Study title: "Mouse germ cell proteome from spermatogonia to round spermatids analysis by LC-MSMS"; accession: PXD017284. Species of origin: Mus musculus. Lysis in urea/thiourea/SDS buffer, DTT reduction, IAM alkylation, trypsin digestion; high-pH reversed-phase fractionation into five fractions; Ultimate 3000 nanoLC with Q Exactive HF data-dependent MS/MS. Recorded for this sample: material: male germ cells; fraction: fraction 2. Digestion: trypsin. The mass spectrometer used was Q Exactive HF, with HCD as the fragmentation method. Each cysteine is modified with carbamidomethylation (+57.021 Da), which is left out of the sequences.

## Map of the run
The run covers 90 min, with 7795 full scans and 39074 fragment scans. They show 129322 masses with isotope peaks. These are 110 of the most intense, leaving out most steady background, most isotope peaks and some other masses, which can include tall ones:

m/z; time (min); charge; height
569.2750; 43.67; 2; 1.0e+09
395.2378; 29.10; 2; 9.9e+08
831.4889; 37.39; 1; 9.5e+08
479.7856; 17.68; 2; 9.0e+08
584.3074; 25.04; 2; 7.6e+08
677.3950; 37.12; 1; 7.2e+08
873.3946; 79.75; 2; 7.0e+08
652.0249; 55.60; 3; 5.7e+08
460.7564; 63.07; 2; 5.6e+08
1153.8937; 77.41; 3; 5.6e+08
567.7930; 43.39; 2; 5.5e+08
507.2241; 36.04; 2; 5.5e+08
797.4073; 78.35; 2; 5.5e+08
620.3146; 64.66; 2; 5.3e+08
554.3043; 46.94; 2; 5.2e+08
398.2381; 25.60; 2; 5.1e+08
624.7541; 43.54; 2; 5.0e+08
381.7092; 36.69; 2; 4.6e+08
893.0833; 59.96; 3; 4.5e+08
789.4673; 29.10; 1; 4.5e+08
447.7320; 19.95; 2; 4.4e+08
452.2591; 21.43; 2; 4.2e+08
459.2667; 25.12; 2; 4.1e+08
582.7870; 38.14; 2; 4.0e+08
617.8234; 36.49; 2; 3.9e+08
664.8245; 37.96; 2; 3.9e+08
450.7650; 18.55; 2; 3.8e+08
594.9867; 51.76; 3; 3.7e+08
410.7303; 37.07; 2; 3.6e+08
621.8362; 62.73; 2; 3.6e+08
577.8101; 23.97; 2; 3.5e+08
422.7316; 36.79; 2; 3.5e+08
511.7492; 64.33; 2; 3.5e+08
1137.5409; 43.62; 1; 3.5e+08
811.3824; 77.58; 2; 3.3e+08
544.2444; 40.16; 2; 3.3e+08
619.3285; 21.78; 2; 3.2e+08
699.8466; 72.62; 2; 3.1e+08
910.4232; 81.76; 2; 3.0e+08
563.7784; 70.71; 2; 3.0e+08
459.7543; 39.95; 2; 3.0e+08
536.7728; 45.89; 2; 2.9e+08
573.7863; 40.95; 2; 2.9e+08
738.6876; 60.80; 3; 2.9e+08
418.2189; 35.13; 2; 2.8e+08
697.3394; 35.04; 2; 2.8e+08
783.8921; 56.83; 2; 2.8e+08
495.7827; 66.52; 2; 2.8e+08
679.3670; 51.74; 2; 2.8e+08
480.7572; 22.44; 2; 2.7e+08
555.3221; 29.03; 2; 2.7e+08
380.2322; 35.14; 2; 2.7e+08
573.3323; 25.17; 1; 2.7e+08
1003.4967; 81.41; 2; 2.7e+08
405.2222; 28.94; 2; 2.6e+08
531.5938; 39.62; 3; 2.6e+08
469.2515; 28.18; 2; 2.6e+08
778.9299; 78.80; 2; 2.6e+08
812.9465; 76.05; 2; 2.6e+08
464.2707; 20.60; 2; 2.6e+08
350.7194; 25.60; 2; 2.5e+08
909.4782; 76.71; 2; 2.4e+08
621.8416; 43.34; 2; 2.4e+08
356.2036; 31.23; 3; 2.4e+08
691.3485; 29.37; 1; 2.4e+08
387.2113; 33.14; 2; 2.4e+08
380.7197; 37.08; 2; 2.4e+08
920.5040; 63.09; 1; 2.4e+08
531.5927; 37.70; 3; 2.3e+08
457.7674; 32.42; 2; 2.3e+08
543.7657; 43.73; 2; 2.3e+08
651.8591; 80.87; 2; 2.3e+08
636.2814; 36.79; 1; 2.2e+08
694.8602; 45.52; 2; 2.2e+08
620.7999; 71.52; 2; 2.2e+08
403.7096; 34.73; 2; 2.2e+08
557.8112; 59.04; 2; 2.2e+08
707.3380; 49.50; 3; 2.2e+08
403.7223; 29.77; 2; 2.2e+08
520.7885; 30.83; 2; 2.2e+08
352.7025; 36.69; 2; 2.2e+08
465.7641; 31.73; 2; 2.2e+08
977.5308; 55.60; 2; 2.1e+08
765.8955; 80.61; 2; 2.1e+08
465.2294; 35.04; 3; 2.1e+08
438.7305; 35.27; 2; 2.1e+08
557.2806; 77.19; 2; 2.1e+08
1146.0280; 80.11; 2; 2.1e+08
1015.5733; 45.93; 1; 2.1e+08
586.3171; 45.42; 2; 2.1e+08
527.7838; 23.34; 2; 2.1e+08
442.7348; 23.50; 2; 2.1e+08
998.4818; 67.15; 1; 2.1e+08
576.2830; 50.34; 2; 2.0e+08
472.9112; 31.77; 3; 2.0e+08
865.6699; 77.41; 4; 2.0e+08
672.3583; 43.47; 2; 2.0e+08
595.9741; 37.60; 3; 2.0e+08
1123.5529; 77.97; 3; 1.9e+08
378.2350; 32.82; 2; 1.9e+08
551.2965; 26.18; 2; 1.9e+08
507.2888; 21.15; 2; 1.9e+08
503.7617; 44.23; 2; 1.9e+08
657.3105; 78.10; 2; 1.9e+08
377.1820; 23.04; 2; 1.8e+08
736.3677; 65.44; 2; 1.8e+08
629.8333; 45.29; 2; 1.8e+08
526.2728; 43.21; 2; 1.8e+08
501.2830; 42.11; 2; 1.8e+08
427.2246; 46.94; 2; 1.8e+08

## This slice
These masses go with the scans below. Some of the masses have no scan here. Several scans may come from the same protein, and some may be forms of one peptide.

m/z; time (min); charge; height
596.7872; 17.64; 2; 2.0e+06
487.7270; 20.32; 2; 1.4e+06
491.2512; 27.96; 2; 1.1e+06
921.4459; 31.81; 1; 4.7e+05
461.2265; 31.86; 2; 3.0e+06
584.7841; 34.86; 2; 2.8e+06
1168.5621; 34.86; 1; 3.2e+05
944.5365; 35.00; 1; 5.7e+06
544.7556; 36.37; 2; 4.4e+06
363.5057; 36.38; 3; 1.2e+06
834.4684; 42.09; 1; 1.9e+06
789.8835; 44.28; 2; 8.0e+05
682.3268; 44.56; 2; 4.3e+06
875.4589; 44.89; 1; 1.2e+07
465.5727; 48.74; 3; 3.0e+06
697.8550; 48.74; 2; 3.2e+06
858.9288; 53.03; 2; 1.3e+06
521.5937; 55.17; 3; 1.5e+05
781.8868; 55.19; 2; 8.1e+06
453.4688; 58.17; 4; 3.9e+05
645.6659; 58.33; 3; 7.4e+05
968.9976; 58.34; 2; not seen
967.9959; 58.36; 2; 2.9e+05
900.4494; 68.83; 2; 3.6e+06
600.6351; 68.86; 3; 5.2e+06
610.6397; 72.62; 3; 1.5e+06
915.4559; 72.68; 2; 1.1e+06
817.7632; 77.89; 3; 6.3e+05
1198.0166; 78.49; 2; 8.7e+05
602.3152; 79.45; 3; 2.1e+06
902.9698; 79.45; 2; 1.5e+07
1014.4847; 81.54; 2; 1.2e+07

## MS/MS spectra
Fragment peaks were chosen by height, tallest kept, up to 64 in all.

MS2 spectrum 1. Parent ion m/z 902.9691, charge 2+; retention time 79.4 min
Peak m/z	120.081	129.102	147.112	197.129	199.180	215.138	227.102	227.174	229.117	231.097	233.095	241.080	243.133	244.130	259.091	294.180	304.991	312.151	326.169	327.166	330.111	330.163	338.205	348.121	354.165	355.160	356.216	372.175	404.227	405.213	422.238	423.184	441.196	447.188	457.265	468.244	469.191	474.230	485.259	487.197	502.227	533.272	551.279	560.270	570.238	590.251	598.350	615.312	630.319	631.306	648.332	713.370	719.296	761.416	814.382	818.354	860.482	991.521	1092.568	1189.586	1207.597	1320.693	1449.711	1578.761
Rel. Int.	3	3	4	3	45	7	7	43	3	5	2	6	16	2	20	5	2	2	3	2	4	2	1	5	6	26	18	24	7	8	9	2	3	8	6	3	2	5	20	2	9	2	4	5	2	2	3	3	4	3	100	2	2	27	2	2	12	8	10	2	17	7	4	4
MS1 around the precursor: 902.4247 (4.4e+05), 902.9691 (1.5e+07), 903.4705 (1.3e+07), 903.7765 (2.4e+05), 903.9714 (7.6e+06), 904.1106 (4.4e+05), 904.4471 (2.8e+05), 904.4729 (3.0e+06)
Best candidate: ILEEIDTMVLPEQFK (confidence 0.99)
Peak assignments: imm. F at 120.081; y(1)-H2O+ at 129.102; y(1)+ at 147.112; a(2)+ at 199.180; int(LE-CO) at 215.138; int(PE) at 227.102; b(2)+ at 227.174; int(ID) at 229.117; int(EE-CO) at 231.097; int(TM) at 233.095; int(EE-H2O) at 241.080; int(LE) at 243.133; int(EE) at 259.091; y(2)+ at 294.180; int(IDT-H2O) at 312.151; int(DTM-H2O) at 330.111; int(IDT) at 330.163; b(3)-H2O+ at 338.205; int(DTM) at 348.121; int(LEE-H2O) at 354.165; int(PEQ) at 355.160; b(3)+ at 356.216; int(LEE) at 372.175; y(3)-H2O+ at 404.227; y(3)-NH3+ at 405.213; y(3)+ at 422.238; int(DTMV) at 447.188; a(4)+ at 457.265; int(LPEQ) at 468.244; b(4)+ at 485.259; int(PEQF) at 502.227; y(4)-H2O+ at 533.272; y(4)+ at 551.279; b(5)+ at 598.350; y(5)-H2O+ at 630.319; y(5)-NH3+ at 631.306; y(5)+ at 648.332; b(6)+ at 713.370; y(6)+ at 761.416; y(7)+ at 860.482; y(8)+ at 991.521; y(9)+ at 1092.568; y(10)-H2O+ at 1189.586; y(10)+ at 1207.597; y(11)+ at 1320.693; y(12)+ at 1449.711; y(13)+ at 1578.761

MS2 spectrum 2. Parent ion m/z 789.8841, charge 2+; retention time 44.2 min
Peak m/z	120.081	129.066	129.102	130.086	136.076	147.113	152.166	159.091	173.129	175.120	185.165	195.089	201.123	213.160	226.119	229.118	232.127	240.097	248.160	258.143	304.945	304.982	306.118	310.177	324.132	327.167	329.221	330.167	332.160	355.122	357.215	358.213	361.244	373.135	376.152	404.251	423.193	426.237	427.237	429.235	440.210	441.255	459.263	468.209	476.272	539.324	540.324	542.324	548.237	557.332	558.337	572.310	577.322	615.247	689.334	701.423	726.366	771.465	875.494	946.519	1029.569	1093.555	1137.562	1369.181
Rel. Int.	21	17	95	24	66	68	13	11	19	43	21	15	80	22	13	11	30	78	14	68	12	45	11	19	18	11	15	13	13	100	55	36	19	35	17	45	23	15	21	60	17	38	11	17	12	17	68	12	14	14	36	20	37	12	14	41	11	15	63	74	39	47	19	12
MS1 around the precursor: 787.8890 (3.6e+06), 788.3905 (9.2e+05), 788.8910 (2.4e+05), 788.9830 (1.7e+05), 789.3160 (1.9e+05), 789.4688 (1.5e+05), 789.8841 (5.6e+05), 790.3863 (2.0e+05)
Best candidate: EQDIM[Oxidation]ASSPSLSGIK (confidence 0.99)
Peak assignments: y(1)-H2O+ at 129.102; y(1)-NH3+ at 130.086; y(1)+ at 147.113; b(2)-H2O+ at 240.097; int(LSG) at 258.143; b(3)-H2O+ at 355.122; b(3)+ at 373.135; int(DIM[Oxidation]) at 376.152; y(4)+ at 404.251; y(9)-H2O++ at 429.235; b(4)-H2O+ at 468.209; b(5)-H2O+ at 615.247; y(7)+ at 701.423; y(10)+ at 946.519; y(11)+ at 1093.555

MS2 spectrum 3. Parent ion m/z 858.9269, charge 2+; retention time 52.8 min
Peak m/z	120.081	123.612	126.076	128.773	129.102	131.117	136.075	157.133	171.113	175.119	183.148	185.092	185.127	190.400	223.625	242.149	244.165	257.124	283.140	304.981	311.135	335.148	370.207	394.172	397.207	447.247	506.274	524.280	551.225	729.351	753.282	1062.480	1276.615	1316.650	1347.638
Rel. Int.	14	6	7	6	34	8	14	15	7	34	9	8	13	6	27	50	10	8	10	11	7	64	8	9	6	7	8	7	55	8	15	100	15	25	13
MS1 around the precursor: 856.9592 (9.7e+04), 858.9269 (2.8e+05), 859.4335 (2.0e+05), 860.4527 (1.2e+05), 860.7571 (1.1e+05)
Best candidate: LQQATLPIVSN[Deamidated]TDCR (confidence 0.98)
Peak assignments: y(1)+ at 175.119; b(2)+ at 242.149; int(QQ) at 257.124; y(2)+ at 335.148; b(3)+ at 370.207; b(5)-H2O+ at 524.280; y(4)+ at 551.225; y(13)-H2O++ at 729.351; y(6)+ at 753.282; y(9)+ at 1062.480; y(11)+ at 1276.615; y(12)+ at 1347.638

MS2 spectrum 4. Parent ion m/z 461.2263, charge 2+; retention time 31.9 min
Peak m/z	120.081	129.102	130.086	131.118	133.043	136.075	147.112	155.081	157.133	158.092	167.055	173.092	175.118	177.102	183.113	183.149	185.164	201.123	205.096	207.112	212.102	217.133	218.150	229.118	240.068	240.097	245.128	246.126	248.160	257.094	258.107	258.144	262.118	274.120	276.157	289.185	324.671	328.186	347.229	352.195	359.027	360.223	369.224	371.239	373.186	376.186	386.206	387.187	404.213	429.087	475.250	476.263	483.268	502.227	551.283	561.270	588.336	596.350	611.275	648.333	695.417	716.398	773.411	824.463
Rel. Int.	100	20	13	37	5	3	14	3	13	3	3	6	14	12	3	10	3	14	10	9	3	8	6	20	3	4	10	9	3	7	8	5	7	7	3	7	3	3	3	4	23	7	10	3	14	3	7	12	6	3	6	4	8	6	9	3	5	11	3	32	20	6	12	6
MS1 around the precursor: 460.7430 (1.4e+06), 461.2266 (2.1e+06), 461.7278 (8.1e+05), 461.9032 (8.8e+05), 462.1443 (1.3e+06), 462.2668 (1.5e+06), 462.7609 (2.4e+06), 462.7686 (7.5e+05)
Best candidate: LCPFQEK (confidence 0.99)
Peak assignments: imm. F at 120.081; y(1)-H2O+ at 129.102; y(1)-NH3+ at 130.086; imm. C(cam) at 133.043; y(1)+ at 147.112; a(2)+ at 246.126; y(2)-H2O+ at 258.144; b(2)+ at 274.120; y(2)+ at 276.157; y(5)++ at 324.671; int(PFQ) at 373.186; y(3)-H2O+ at 386.206; y(3)-NH3+ at 387.187; y(3)+ at 404.213; int(PFQE) at 502.227; y(4)+ at 551.283; y(5)+ at 648.333

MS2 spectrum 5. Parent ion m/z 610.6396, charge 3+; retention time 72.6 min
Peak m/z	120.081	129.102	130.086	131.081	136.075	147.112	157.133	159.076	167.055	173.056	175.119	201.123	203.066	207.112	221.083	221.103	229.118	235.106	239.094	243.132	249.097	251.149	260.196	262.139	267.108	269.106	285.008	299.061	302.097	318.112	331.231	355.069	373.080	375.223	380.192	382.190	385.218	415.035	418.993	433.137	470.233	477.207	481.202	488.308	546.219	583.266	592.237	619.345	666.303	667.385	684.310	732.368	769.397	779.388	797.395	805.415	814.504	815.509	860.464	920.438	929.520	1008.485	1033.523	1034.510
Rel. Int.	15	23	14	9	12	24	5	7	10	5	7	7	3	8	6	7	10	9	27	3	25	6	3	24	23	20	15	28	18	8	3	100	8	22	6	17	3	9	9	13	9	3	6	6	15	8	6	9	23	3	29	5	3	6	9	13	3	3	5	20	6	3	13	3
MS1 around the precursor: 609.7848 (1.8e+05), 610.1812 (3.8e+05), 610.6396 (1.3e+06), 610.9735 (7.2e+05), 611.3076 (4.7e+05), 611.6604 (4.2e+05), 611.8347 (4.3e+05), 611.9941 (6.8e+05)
Best candidate: MHLSNTLLDGEMIIDK (confidence 0.99)
Peak assignments: y(1)-H2O+ at 129.102; y(1)-NH3+ at 130.086; y(1)+ at 147.112; y(2)+ at 262.139; b(2)+ at 269.106; int(DGE) at 302.097; int(GEM) at 318.112; y(3)+ at 375.223; b(3)+ at 382.190; int(DGEM) at 433.137; y(4)+ at 488.308; b(5)+ at 583.266; y(5)+ at 619.345; b(6)-H2O+ at 666.303; b(6)+ at 684.310; a(7)+ at 769.397; b(7)-H2O+ at 779.388; b(7)+ at 797.395; y(7)+ at 805.415; y(8)+ at 920.438; b(9)-NH3+ at 1008.485; y(9)+ at 1033.523

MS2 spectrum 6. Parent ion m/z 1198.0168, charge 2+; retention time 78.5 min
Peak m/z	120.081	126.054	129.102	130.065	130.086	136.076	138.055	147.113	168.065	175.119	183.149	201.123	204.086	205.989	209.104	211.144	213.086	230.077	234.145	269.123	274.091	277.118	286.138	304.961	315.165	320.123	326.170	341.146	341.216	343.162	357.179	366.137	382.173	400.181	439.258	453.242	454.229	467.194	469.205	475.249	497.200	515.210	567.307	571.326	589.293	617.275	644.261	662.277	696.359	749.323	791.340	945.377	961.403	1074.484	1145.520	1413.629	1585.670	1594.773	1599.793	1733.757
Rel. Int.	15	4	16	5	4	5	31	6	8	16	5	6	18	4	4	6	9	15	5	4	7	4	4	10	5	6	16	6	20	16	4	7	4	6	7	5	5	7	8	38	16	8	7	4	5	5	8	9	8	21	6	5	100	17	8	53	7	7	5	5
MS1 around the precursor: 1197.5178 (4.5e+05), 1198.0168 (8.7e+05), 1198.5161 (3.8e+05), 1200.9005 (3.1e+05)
Best candidate: N[Deamidated]GGLGDFFGDPGNALPDCNPSGSK picked at isotope +1 (confidence 0.90)
Peak assignments: imm. F at 120.081; y(1)-H2O+ at 129.102; y(1)-NH3+ at 130.086; y(1)+ at 147.113; int(LP-CO) at 183.149; int(LP) at 211.144; int(DP) at 213.086; b(3)+ at 230.077; y(2)+ at 234.145; int(PGN) at 269.123; int(LGD) at 286.138; a(4)+ at 315.165; int(GDF) at 320.123; int(LPD) at 326.170; b(4)+ at 343.162; b(5)-H2O+ at 382.173; b(5)+ at 400.181; int(PGNAL) at 453.242; int(GDFF) at 467.194; y(5)+ at 475.249; b(6)-H2O+ at 497.200; b(6)+ at 515.210; y(6)+ at 589.293; b(7)-H2O+ at 644.261; b(7)+ at 662.277; y(7)+ at 749.323; b(8)-H2O+ at 791.340; y(9)+ at 961.403; y(10)+ at 1074.484; y(11)+ at 1145.520; y(14)+ at 1413.629

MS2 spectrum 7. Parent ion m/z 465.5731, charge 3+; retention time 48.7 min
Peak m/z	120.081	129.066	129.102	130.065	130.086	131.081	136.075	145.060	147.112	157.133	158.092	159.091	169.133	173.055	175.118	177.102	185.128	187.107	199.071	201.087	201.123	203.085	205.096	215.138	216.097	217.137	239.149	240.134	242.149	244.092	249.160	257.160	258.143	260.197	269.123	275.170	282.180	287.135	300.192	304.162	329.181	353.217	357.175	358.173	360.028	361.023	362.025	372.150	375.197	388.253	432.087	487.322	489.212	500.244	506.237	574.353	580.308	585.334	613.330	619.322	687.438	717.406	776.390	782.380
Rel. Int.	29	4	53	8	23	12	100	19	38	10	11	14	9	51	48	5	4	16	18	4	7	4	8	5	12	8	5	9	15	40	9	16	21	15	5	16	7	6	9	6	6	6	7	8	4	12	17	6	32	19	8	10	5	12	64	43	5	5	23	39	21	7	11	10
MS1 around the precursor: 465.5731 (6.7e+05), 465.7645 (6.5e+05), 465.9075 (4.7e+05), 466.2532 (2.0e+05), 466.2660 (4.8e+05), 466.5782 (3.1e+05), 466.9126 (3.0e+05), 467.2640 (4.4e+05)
Best candidate: KQDGALYLMAER (confidence 0.99)
Peak assignments: b(2)-H2O++ at 120.081; int(GA) at 129.066; imm. Y at 136.075; int(DG-CO) at 145.060; int(AL-CO) at 157.133; y(1)-NH3+ at 158.092; int(DG) at 173.055; y(1)+ at 175.118; int(AL) at 185.128; int(AE) at 201.087; int(MA) at 203.085; int(QD-CO) at 216.097; b(2)-H2O+ at 239.149; b(2)-NH3+ at 240.134; int(GAL) at 242.149; int(QD) at 244.092; b(2)+ at 257.160; y(2)-NH3+ at 287.135; y(2)+ at 304.162; int(DGAL) at 357.175; y(3)-NH3+ at 358.173; int(QDGA) at 372.150; y(3)+ at 375.197; y(4)-NH3+ at 489.212; b(5)+ at 500.244; y(4)+ at 506.237; a(6)+ at 585.334; b(6)+ at 613.330; y(5)+ at 619.322; b(7)+ at 776.390; y(6)+ at 782.380

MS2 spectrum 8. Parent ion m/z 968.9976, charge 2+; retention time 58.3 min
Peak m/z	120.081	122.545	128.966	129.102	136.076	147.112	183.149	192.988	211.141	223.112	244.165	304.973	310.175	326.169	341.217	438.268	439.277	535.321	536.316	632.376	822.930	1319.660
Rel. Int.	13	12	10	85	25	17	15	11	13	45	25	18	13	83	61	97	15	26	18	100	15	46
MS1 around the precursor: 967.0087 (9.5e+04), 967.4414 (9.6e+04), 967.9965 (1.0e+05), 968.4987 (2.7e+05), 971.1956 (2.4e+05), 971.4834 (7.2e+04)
Best candidate: KYPLDPDTELMPPPPPK picked at isotope +2 (confidence 0.90)
Peak assignments: y(1)-H2O+ at 129.102; imm. Y at 136.076; y(1)+ at 147.112; int(PL-CO) at 183.149; int(PL) at 211.141; y(2)+ at 244.165; int(PLD) at 326.169; y(3)+ at 341.217; y(4)+ at 438.268; y(5)+ at 535.321; y(6)+ at 632.376

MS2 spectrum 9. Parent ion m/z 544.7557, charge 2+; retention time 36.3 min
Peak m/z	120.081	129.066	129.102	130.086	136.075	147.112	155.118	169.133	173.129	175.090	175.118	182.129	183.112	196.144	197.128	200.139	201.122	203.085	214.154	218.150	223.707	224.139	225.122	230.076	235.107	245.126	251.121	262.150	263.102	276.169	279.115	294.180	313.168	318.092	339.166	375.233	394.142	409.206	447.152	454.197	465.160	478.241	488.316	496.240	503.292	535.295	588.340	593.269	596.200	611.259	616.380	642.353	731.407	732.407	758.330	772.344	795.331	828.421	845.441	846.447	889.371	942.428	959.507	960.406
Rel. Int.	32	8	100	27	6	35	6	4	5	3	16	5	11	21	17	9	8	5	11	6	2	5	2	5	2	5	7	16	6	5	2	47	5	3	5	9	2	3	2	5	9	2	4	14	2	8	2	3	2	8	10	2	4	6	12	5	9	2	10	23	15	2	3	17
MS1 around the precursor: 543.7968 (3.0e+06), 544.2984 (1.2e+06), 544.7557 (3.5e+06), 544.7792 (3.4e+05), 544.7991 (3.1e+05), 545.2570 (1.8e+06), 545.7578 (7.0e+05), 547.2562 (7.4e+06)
Best candidate: KAMFDSDFK (confidence 0.99)
Peak assignments: imm. F at 120.081; y(1)-H2O+ at 129.102; y(1)-NH3+ at 130.086; y(1)+ at 147.112; b(2)-H2O+ at 182.129; b(2)-NH3+ at 183.112; b(2)+ at 200.139; y(2)-H2O+ at 276.169; y(2)+ at 294.180; b(3)-H2O+ at 313.168; int(DSD) at 318.092; int(MFD) at 394.142; y(3)+ at 409.206; int(FDSD) at 465.160; b(4)+ at 478.241; y(4)+ at 496.240; b(5)+ at 593.269; y(5)+ at 611.259; y(6)+ at 758.330; b(7)+ at 795.331; y(7)+ at 889.371; y(8)+ at 960.406

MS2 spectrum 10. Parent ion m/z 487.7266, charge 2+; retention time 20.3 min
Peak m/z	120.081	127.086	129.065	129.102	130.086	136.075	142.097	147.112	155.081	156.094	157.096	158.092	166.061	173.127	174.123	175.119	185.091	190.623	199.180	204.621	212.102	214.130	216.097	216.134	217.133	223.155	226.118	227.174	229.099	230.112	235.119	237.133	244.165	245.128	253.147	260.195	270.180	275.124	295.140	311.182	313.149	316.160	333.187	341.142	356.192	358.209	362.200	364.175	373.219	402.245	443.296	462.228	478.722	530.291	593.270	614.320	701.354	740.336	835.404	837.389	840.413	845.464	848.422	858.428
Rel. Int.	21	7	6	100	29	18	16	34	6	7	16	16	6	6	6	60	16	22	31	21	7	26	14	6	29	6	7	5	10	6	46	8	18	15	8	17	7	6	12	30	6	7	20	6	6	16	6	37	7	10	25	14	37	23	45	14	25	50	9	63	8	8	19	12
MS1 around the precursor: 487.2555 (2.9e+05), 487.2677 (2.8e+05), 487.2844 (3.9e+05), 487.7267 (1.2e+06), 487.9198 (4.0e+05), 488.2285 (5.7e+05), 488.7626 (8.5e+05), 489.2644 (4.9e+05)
Best candidate: HPFMESAR (confidence 0.99)
Peak assignments: imm. F at 120.081; y(1)-NH3+ at 158.092; y(1)+ at 175.119; b(2)+ at 235.119; y(3)-NH3+ at 316.160; y(3)+ at 333.187; b(3)-H2O+ at 364.175; y(4)+ at 462.228; prec-H2O++ at 478.722; y(5)+ at 593.270; y(6)+ at 740.336; y(7)+ at 837.389

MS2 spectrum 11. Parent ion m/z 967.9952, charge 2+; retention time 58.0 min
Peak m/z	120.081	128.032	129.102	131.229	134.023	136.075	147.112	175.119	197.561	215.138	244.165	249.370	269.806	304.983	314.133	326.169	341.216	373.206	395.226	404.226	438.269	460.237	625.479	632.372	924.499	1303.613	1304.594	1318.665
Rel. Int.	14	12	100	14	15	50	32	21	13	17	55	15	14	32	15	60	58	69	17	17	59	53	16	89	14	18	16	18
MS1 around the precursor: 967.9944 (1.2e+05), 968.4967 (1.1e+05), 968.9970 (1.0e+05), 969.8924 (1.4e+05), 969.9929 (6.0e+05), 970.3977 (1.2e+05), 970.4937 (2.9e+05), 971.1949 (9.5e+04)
Best candidate: KYPLDPDTELMPPPPPK (confidence 0.90)
Peak assignments: y(1)-H2O+ at 129.102; imm. Y at 136.075; y(1)+ at 147.112; y(2)+ at 244.165; int(PDT) at 314.133; int(PLD) at 326.169; y(3)+ at 341.216; y(4)+ at 438.269; y(6)+ at 632.372; b(11)+ at 1303.613; y(12)+ at 1318.665

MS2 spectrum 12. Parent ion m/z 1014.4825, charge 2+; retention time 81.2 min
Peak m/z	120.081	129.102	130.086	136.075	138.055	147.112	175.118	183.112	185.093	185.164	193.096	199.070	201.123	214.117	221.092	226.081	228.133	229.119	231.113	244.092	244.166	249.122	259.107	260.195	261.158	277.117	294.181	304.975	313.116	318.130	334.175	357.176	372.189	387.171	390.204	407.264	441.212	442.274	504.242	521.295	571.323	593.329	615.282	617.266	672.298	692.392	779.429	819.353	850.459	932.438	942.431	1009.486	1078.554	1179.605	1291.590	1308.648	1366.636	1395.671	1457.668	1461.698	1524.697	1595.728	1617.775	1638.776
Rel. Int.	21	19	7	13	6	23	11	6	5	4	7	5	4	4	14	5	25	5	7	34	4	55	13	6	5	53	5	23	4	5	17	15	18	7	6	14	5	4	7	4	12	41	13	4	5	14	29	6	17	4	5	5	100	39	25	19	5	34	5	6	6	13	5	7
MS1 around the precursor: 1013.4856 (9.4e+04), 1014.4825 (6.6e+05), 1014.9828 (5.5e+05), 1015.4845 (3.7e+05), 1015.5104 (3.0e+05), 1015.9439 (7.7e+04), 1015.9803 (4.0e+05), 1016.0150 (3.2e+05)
Best candidate: EFLNESETPMASVGEFLK (confidence 0.99)
Peak assignments: imm. F at 120.081; y(1)-H2O+ at 129.102; y(1)-NH3+ at 130.086; y(1)+ at 147.112; int(NE-H2O) at 226.081; int(LN) at 228.133; int(NE) at 244.092; a(2)+ at 249.122; b(2)-H2O+ at 259.107; y(2)+ at 260.195; int(FL) at 261.158; b(2)+ at 277.117; int(SET) at 318.130; int(LNE) at 357.176; b(3)-H2O+ at 372.189; int(PMAS) at 387.171; b(3)+ at 390.204; y(3)+ at 407.264; b(4)+ at 504.242; y(5)+ at 593.329; b(5)-H2O+ at 615.282; y(6)+ at 692.392; y(7)+ at 779.429; y(8)+ at 850.459; y(10)+ at 1078.554; y(11)+ at 1179.605; y(12)+ at 1308.648; y(13)+ at 1395.671; y(14)+ at 1524.697; y(15)+ at 1638.776

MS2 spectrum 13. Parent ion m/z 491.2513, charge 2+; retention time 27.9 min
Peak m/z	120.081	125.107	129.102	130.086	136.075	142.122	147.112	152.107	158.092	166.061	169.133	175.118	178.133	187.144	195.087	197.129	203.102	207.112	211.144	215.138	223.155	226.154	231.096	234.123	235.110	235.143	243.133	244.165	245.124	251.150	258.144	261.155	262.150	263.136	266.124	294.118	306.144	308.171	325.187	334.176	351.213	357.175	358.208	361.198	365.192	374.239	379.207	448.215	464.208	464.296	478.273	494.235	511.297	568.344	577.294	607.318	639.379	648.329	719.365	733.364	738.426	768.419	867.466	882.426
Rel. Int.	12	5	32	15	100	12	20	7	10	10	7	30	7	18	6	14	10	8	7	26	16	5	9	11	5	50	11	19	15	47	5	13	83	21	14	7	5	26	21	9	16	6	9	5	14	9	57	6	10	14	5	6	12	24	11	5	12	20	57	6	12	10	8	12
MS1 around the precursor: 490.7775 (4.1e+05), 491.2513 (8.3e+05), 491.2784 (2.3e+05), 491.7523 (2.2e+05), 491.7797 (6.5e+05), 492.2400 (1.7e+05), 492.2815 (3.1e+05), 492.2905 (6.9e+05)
Best candidate: VYAALSDSR (confidence 0.99)
Peak assignments: imm. Y at 136.075; y(1)-NH3+ at 158.092; y(1)+ at 175.118; a(2)+ at 235.143; y(2)+ at 262.150; b(2)+ at 263.136; int(YAA) at 306.144; b(3)+ at 334.176; y(4)+ at 464.208; y(5)+ at 577.294; y(6)+ at 648.329; y(7)+ at 719.365; y(8)+ at 882.426

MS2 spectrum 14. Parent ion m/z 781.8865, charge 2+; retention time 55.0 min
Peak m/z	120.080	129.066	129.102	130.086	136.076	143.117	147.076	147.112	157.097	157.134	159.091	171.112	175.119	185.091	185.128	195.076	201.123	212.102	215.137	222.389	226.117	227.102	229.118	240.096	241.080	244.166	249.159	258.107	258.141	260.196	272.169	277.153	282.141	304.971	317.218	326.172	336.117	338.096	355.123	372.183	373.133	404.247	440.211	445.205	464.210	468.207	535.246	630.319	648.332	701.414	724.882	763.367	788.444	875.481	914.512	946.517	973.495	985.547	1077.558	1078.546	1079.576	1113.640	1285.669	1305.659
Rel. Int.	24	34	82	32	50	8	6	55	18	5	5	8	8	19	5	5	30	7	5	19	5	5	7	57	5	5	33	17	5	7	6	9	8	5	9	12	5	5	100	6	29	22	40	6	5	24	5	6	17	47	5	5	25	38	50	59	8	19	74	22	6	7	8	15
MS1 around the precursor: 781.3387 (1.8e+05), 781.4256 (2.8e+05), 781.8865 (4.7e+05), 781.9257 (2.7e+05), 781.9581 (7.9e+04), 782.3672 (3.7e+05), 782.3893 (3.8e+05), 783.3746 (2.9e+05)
Compared with scan 2, the neutral mass is about 16.00 Da lighter. Recurring here: that scan's b(3)+, y(1)+, y(4)+, y(7)+ and y(10)+. Shifted by that mass: that scan's y(11)+ to 1077.558.
Best candidate: EQDIMASSPSLSGIK (confidence 0.99)
Peak assignments: y(1)-H2O+ at 129.102; y(1)-NH3+ at 130.086; int(GI-CO) at 143.117; y(1)+ at 147.112; int(SP-CO) at 157.097; int(GI) at 171.112; int(SP) at 185.091; int(SL) at 201.123; int(DI) at 229.118; b(2)-H2O+ at 240.096; b(2)-NH3+ at 241.080; b(2)+ at 258.107; int(LSG) at 258.141; y(2)+ at 260.196; y(3)+ at 317.218; b(3)-H2O+ at 355.123; b(3)+ at 373.133; y(4)+ at 404.247; b(4)-H2O+ at 468.207; y(7)+ at 701.414; y(8)+ at 788.444; y(9)+ at 875.481; y(10)+ at 946.517; y(11)+ at 1077.558; y(13)+ at 1305.659

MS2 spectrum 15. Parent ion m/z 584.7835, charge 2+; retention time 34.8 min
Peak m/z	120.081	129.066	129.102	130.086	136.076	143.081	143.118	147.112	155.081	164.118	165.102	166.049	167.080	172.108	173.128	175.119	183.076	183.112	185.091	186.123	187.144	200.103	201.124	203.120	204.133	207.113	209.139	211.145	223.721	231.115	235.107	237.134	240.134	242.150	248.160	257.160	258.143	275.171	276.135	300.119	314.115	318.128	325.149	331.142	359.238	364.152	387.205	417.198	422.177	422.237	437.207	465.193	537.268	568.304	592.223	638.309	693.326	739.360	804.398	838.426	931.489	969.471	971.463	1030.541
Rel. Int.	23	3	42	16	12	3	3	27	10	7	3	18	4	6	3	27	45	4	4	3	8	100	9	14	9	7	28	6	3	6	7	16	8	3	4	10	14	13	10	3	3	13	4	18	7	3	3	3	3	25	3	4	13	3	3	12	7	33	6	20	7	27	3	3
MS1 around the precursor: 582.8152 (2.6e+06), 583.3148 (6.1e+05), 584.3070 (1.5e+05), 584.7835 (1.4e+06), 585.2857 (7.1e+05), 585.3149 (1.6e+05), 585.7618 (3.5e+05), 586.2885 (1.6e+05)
Best candidate: AQMVTTDFQK (confidence 0.99)
Peak assignments: imm. F at 120.081; y(1)-H2O+ at 129.102; y(1)-NH3+ at 130.086; y(1)+ at 147.112; a(2)+ at 172.108; int(VT-CO) at 173.128; b(2)-NH3+ at 183.076; int(VT-H2O) at 183.112; b(2)+ at 200.103; int(VT) at 201.124; int(MV-CO) at 203.120; int(MV) at 231.115; y(2)-H2O+ at 257.160; y(2)-NH3+ at 258.143; y(2)+ at 275.171; int(FQ) at 276.135; int(TTD-H2O) at 300.119; b(3)-NH3+ at 314.115; int(TTD) at 318.128; b(3)+ at 331.142; int(TDF) at 364.152; int(VTTD) at 417.198; y(3)+ at 422.237; int(TTDF) at 465.193; y(4)+ at 537.268; y(5)+ at 638.309; y(6)+ at 739.360; y(7)+ at 838.426; y(8)+ at 969.471

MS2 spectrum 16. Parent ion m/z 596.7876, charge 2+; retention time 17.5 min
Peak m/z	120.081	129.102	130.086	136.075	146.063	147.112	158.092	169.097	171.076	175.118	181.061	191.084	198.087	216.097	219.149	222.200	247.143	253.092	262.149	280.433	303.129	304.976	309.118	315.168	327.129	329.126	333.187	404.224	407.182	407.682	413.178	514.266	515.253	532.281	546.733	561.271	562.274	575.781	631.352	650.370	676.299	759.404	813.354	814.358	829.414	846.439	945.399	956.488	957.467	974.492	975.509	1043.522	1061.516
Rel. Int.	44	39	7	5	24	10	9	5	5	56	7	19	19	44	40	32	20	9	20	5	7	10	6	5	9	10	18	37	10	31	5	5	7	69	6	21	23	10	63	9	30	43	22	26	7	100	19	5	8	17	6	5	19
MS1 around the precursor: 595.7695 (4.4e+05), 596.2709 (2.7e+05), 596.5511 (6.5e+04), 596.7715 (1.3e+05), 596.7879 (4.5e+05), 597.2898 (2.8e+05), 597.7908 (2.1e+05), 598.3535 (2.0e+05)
Best candidate: MSQSQVQAASR (confidence 0.99)
Peak assignments: y(1)-NH3+ at 158.092; y(1)+ at 175.118; a(2)+ at 191.084; int(SQ-H2O) at 198.087; int(SQ) at 216.097; y(2)+ at 262.149; int(SQS) at 303.129; b(3)-H2O+ at 329.126; y(3)+ at 333.187; y(4)+ at 404.224; y(5)-H2O+ at 514.266; y(5)-NH3+ at 515.253; y(5)+ at 532.281; y(6)+ at 631.352; y(7)+ at 759.404; y(8)-NH3+ at 829.414; y(8)+ at 846.439; y(9)-H2O+ at 956.488; y(9)-NH3+ at 957.467; y(9)+ at 974.492; y(10)-H2O+ at 1043.522; y(10)+ at 1061.516

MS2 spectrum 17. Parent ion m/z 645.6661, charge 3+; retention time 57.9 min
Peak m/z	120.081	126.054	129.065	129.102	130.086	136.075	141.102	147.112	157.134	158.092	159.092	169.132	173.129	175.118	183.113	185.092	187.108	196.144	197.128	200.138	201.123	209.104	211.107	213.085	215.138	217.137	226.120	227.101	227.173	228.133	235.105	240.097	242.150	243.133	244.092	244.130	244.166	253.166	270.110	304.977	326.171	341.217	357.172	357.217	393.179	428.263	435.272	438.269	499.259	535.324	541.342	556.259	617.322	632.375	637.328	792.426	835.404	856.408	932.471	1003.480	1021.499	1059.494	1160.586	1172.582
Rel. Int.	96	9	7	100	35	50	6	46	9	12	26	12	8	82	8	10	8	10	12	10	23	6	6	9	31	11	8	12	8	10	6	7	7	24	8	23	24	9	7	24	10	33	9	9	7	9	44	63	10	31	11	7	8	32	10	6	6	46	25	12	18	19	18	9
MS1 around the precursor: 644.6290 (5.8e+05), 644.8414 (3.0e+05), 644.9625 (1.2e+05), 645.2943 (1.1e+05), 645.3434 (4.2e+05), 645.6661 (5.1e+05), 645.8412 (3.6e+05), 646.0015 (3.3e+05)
Same neutral mass as scan 11, at another charge and at about the same time. The peaks in common include scan 11's y(1)+, y(2)+, y(3)+, y(4)+ and y(6)+.
Best candidate: KYPLDPDTELMPPPPPK (confidence 0.99)
Peak assignments: y(1)-H2O+ at 129.102; y(1)-NH3+ at 130.086; imm. Y at 136.075; y(1)+ at 147.112; y(2)+ at 244.166; int(PLD) at 326.171; y(3)+ at 341.217; y(4)+ at 438.269; y(5)+ at 535.324; int(PDTEL) at 556.259; b(5)+ at 617.322; y(6)+ at 632.375; b(9)+ at 1059.494; b(10)+ at 1172.582

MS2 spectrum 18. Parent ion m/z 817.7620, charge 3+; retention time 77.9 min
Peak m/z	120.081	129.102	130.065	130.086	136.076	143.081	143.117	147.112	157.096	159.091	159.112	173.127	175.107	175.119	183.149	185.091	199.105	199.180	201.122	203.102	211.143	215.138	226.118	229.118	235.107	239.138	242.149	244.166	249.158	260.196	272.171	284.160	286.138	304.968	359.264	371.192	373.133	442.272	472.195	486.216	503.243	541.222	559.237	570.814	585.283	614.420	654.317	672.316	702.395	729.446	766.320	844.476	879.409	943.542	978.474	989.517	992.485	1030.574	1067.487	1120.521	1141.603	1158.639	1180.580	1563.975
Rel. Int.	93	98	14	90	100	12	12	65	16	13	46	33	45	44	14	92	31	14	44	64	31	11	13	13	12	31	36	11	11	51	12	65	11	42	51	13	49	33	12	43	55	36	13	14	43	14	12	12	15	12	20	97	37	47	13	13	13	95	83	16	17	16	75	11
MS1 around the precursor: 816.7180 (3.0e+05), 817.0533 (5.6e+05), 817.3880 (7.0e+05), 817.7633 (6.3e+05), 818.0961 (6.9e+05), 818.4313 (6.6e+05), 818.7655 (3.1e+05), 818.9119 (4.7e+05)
Best candidate: TTVTEDKYEILQSVDDAAIVIK (confidence 0.99)
Peak assignments: y(1)-H2O+ at 129.102; y(1)-NH3+ at 130.086; imm. Y at 136.076; int(AA) at 143.081; y(1)+ at 147.112; int(TV-CO) at 173.127; a(2)+ at 175.107; b(2)-H2O+ at 185.091; int(TV) at 201.122; b(2)+ at 203.102; int(LQ) at 242.149; y(2)+ at 260.196; b(3)-H2O+ at 284.160; y(3)+ at 359.264; int(DAAI) at 371.192; int(DDAA) at 373.133; y(11)-H2O++ at 570.814; y(6)+ at 614.420; y(7)+ at 729.446; y(8)+ at 844.476; y(9)+ at 943.542; y(10)+ at 1030.574; b(9)+ at 1067.487; y(11)-NH3+ at 1141.603; y(11)+ at 1158.639; b(10)+ at 1180.580

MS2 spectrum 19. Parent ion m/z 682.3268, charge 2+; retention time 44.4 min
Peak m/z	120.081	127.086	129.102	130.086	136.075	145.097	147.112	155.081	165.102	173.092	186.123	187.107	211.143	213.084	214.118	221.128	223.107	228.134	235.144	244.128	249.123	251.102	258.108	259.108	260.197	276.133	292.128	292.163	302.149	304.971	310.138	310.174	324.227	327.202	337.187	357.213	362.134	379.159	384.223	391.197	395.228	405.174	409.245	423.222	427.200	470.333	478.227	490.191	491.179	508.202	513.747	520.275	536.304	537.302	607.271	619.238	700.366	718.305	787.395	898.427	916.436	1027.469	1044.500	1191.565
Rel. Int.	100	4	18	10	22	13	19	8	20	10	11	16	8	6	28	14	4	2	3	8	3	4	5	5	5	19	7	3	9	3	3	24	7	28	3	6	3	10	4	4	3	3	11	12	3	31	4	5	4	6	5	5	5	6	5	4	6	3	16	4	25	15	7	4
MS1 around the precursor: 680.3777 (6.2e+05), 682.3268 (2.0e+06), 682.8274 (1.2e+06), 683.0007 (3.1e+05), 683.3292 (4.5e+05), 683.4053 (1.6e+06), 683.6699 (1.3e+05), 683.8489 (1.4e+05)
Best candidate: ATFQESYQVYK (confidence 0.99)
Peak assignments: imm. F at 120.081; y(1)-H2O+ at 129.102; y(1)-NH3+ at 130.086; imm. Y at 136.075; a(2)+ at 145.097; y(1)+ at 147.112; b(2)-H2O+ at 155.081; b(2)+ at 173.092; int(TF-CO) at 221.128; int(SY-CO) at 223.107; int(QV) at 228.134; int(TF) at 249.123; int(SY) at 251.102; int(QE) at 258.108; int(FQ) at 276.133; int(YQ) at 292.128; a(3)+ at 292.163; b(3)-H2O+ at 302.149; y(2)+ at 310.174; int(SYQ) at 379.159; int(YQV) at 391.197; int(FQE) at 405.174; y(3)+ at 409.245; int(SYQV) at 478.227; int(QESY) at 508.202; y(8)-H2O++ at 513.747; y(4)-NH3+ at 520.275; y(4)+ at 537.302; y(5)+ at 700.366; y(6)+ at 787.395; y(7)-H2O+ at 898.427; y(7)+ at 916.436; y(8)-NH3+ at 1027.469; y(8)+ at 1044.500; y(9)+ at 1191.565

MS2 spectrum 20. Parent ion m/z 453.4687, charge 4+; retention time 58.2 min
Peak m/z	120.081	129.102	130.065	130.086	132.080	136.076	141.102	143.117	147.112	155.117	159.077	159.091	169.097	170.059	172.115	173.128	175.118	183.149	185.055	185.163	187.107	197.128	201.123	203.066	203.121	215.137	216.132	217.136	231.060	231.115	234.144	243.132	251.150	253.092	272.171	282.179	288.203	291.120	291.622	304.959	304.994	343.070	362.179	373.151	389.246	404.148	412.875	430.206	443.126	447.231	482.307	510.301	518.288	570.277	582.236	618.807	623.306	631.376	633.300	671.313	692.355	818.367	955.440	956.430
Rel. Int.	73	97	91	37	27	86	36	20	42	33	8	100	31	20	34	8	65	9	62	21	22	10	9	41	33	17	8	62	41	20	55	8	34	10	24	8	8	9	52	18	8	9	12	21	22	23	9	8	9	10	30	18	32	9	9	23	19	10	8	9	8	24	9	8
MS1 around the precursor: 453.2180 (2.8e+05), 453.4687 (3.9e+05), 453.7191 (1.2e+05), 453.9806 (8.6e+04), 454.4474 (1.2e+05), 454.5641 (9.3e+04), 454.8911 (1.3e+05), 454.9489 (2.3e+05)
Best candidate: DDVMLPALHFHQGDSK picked at isotope +1 (confidence 0.99)
Peak assignments: imm. F at 120.081; y(1)-H2O+ at 129.102; y(1)-NH3+ at 130.086; y(1)+ at 147.112; a(2)+ at 203.066; y(2)-H2O+ at 216.132; b(2)+ at 231.060; y(2)+ at 234.144; int(LPA) at 282.179; y(11)+++ at 412.875; b(10)++ at 570.277; y(11)++ at 618.807; b(6)+ at 671.313; y(7)+ at 818.367; y(8)+ at 955.440

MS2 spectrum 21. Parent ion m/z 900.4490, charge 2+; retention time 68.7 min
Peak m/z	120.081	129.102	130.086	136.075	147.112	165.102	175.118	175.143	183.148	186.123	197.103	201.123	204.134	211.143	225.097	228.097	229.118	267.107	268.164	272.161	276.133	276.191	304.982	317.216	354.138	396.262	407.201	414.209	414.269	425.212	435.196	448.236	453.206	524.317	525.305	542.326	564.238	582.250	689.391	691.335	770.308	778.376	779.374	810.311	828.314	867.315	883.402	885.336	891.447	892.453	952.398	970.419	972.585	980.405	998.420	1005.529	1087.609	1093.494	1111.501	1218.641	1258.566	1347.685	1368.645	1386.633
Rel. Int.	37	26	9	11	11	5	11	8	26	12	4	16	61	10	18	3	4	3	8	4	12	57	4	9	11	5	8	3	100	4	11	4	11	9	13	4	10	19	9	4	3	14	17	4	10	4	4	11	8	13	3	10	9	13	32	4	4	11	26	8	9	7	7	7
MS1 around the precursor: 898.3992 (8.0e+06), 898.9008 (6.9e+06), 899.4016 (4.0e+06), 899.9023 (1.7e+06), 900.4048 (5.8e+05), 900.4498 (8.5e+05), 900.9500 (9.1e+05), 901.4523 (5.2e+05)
Best candidate: EVSHEMDGLIFQPIGK (confidence 0.99)
Peak assignments: imm. F at 120.081; y(1)-H2O+ at 129.102; y(1)-NH3+ at 130.086; y(1)+ at 147.112; int(PI-CO) at 183.148; y(2)-H2O+ at 186.123; int(SH-CO) at 197.103; a(2)+ at 201.123; y(2)+ at 204.134; int(PI) at 211.143; int(SH) at 225.097; b(2)+ at 229.118; int(HE) at 267.107; int(PIG) at 268.164; int(FQ) at 276.133; y(3)+ at 317.216; int(SHE) at 354.138; y(4)+ at 414.269; a(4)+ at 425.212; b(4)-H2O+ at 435.196; b(4)+ at 453.206; y(5)-NH3+ at 525.305; y(5)+ at 542.326; b(5)-H2O+ at 564.238; b(5)+ at 582.250; y(6)+ at 689.391; b(7)-H2O+ at 810.311; b(7)+ at 828.314; b(8)-H2O+ at 867.315; b(8)+ at 885.336; prec-H2O++ at 891.447; a(9)+ at 970.419; y(9)+ at 972.585; b(9)-H2O+ at 980.405; b(9)+ at 998.420; y(10)+ at 1087.609; b(10)-H2O+ at 1093.494; b(10)+ at 1111.501; y(11)+ at 1218.641; b(11)+ at 1258.566; y(12)+ at 1347.685; b(12)+ at 1386.633

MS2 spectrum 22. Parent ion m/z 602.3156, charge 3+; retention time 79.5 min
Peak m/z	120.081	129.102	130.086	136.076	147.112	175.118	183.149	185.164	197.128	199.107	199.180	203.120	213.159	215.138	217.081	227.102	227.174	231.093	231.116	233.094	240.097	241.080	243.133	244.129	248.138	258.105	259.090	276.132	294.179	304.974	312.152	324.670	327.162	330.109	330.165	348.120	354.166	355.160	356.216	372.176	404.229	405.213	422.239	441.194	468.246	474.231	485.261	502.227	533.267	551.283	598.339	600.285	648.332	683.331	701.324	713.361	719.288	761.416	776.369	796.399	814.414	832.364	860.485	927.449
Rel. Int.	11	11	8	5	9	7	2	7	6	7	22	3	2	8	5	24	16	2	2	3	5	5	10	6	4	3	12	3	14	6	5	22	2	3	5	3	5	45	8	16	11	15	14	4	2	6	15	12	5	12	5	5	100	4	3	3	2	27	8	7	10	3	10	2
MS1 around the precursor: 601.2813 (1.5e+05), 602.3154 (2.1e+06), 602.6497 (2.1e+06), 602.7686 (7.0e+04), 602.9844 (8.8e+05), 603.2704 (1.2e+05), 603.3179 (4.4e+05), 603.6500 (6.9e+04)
The same neutral mass as scan 1, in a different charge state and at about the same time. Shared peaks include that scan's b(6)+, y(1)+, y(2)+, y(3)+, y(4)+, y(5)+, y(6)+ and y(7)+.
Best candidate: ILEEIDTMVLPEQFK (confidence 0.99)
Peak assignments: imm. F at 120.081; y(1)-H2O+ at 129.102; y(1)-NH3+ at 130.086; y(1)+ at 147.112; int(VL-CO) at 185.164; int(PE-CO) at 199.107; a(2)+ at 199.180; int(MV-CO) at 203.120; int(VL) at 213.159; int(LE-CO) at 215.138; int(DT) at 217.081; int(PE) at 227.102; b(2)+ at 227.174; int(MV) at 231.116; int(TM) at 233.094; int(EQ-H2O) at 240.097; int(EE-H2O) at 241.080; int(LE) at 243.133; int(QF-CO) at 248.138; int(EQ) at 258.105; int(EE) at 259.090; int(QF) at 276.132; y(2)+ at 294.179; int(IDT-H2O) at 312.152; y(5)++ at 324.670; int(DTM-H2O) at 330.109; int(IDT) at 330.165; int(DTM) at 348.120; int(LEE-H2O) at 354.166; int(PEQ) at 355.160; b(3)+ at 356.216; int(LEE) at 372.176; y(3)-H2O+ at 404.229; y(3)-NH3+ at 405.213; y(3)+ at 422.239; int(LPEQ) at 468.246; b(4)+ at 485.261; int(PEQF) at 502.227; y(4)-H2O+ at 533.267; y(4)+ at 551.283; b(5)+ at 598.339; y(5)+ at 648.332; b(6)+ at 713.361; y(6)+ at 761.416; b(7)-H2O+ at 796.399; b(7)+ at 814.414; y(7)+ at 860.485; b(8)-H2O+ at 927.449

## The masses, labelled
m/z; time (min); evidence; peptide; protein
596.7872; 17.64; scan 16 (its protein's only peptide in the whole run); MSQSQVQAASR; Cbx2 (rests on one peptide)
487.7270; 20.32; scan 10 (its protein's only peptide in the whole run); HPFMESAR; Rbbp8 (rests on one peptide)
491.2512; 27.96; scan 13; VYAALSDSR; Cdc42bpg
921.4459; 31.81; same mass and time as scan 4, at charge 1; LCPFQEK; Gtf2h1
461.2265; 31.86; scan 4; LCPFQEK; Gtf2h1
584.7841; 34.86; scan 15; AQMVTTDFQK; Psmb3
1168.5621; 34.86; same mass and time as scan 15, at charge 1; AQMVTTDFQK; Psmb3
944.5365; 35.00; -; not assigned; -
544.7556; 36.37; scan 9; KAMFDSDFK; Pcid2
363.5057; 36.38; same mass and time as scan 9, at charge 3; KAMFDSDFK; Pcid2
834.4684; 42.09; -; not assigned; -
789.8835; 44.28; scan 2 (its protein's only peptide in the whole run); EQDIM[Oxidation]ASSPSLSGIK; Prim2 (rests on one peptide)
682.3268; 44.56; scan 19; ATFQESYQVYK; Ate1
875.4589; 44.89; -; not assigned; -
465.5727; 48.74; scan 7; KQDGALYLMAER; Gtf2h1
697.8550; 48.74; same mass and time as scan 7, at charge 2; KQDGALYLMAER; Gtf2h1
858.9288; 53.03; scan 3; LQQATLPIVSN[Deamidated]TDCR; Chymotrypsinogen B (P00767) of Bos taurus, a contaminant
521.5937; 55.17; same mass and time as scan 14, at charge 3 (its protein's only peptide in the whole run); EQDIMASSPSLSGIK; Prim2 (rests on one peptide)
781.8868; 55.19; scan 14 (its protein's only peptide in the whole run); EQDIMASSPSLSGIK; Prim2 (rests on one peptide)
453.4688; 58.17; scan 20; DDVMLPALHFHQGDSK picked at isotope +1; Tbc1d15
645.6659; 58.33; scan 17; KYPLDPDTELMPPPPPK; Rngtt
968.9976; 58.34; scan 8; KYPLDPDTELMPPPPPK picked at isotope +2; Rngtt
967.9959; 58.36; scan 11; KYPLDPDTELMPPPPPK; Rngtt
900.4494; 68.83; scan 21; EVSHEMDGLIFQPIGK; Rngtt
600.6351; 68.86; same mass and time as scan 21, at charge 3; EVSHEMDGLIFQPIGK; Rngtt
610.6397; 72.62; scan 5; MHLSNTLLDGEMIIDK; Rngtt
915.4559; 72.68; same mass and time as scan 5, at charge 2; MHLSNTLLDGEMIIDK; Rngtt
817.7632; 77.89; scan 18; TTVTEDKYEILQSVDDAAIVIK; Ilf3
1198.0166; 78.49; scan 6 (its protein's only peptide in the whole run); N[Deamidated]GGLGDFFGDPGNALPDCNPSGSK picked at isotope +1; Gtf2h3 (rests on one peptide)
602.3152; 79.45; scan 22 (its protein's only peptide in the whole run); ILEEIDTMVLPEQFK; Bag1 (rests on one peptide)
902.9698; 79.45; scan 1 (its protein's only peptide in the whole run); ILEEIDTMVLPEQFK; Bag1 (rests on one peptide)
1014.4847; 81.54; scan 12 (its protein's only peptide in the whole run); EFLNESETPMASVGEFLK; Paox (rests on one peptide)

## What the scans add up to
- Scans 4 and 7: 2 peptides of General transcription factor IIH subunit 1 (Gtf2h1, Q9DBA9). These scans cover residues 19-30 and 504-510 of its 547 residues.
- Scans 5, 8, 11, 17 and 21: 3 peptides of mRNA-capping enzyme (Rngtt, O55236). These scans cover residues 335-350, 432-447 and 575-591 of its 597 residues.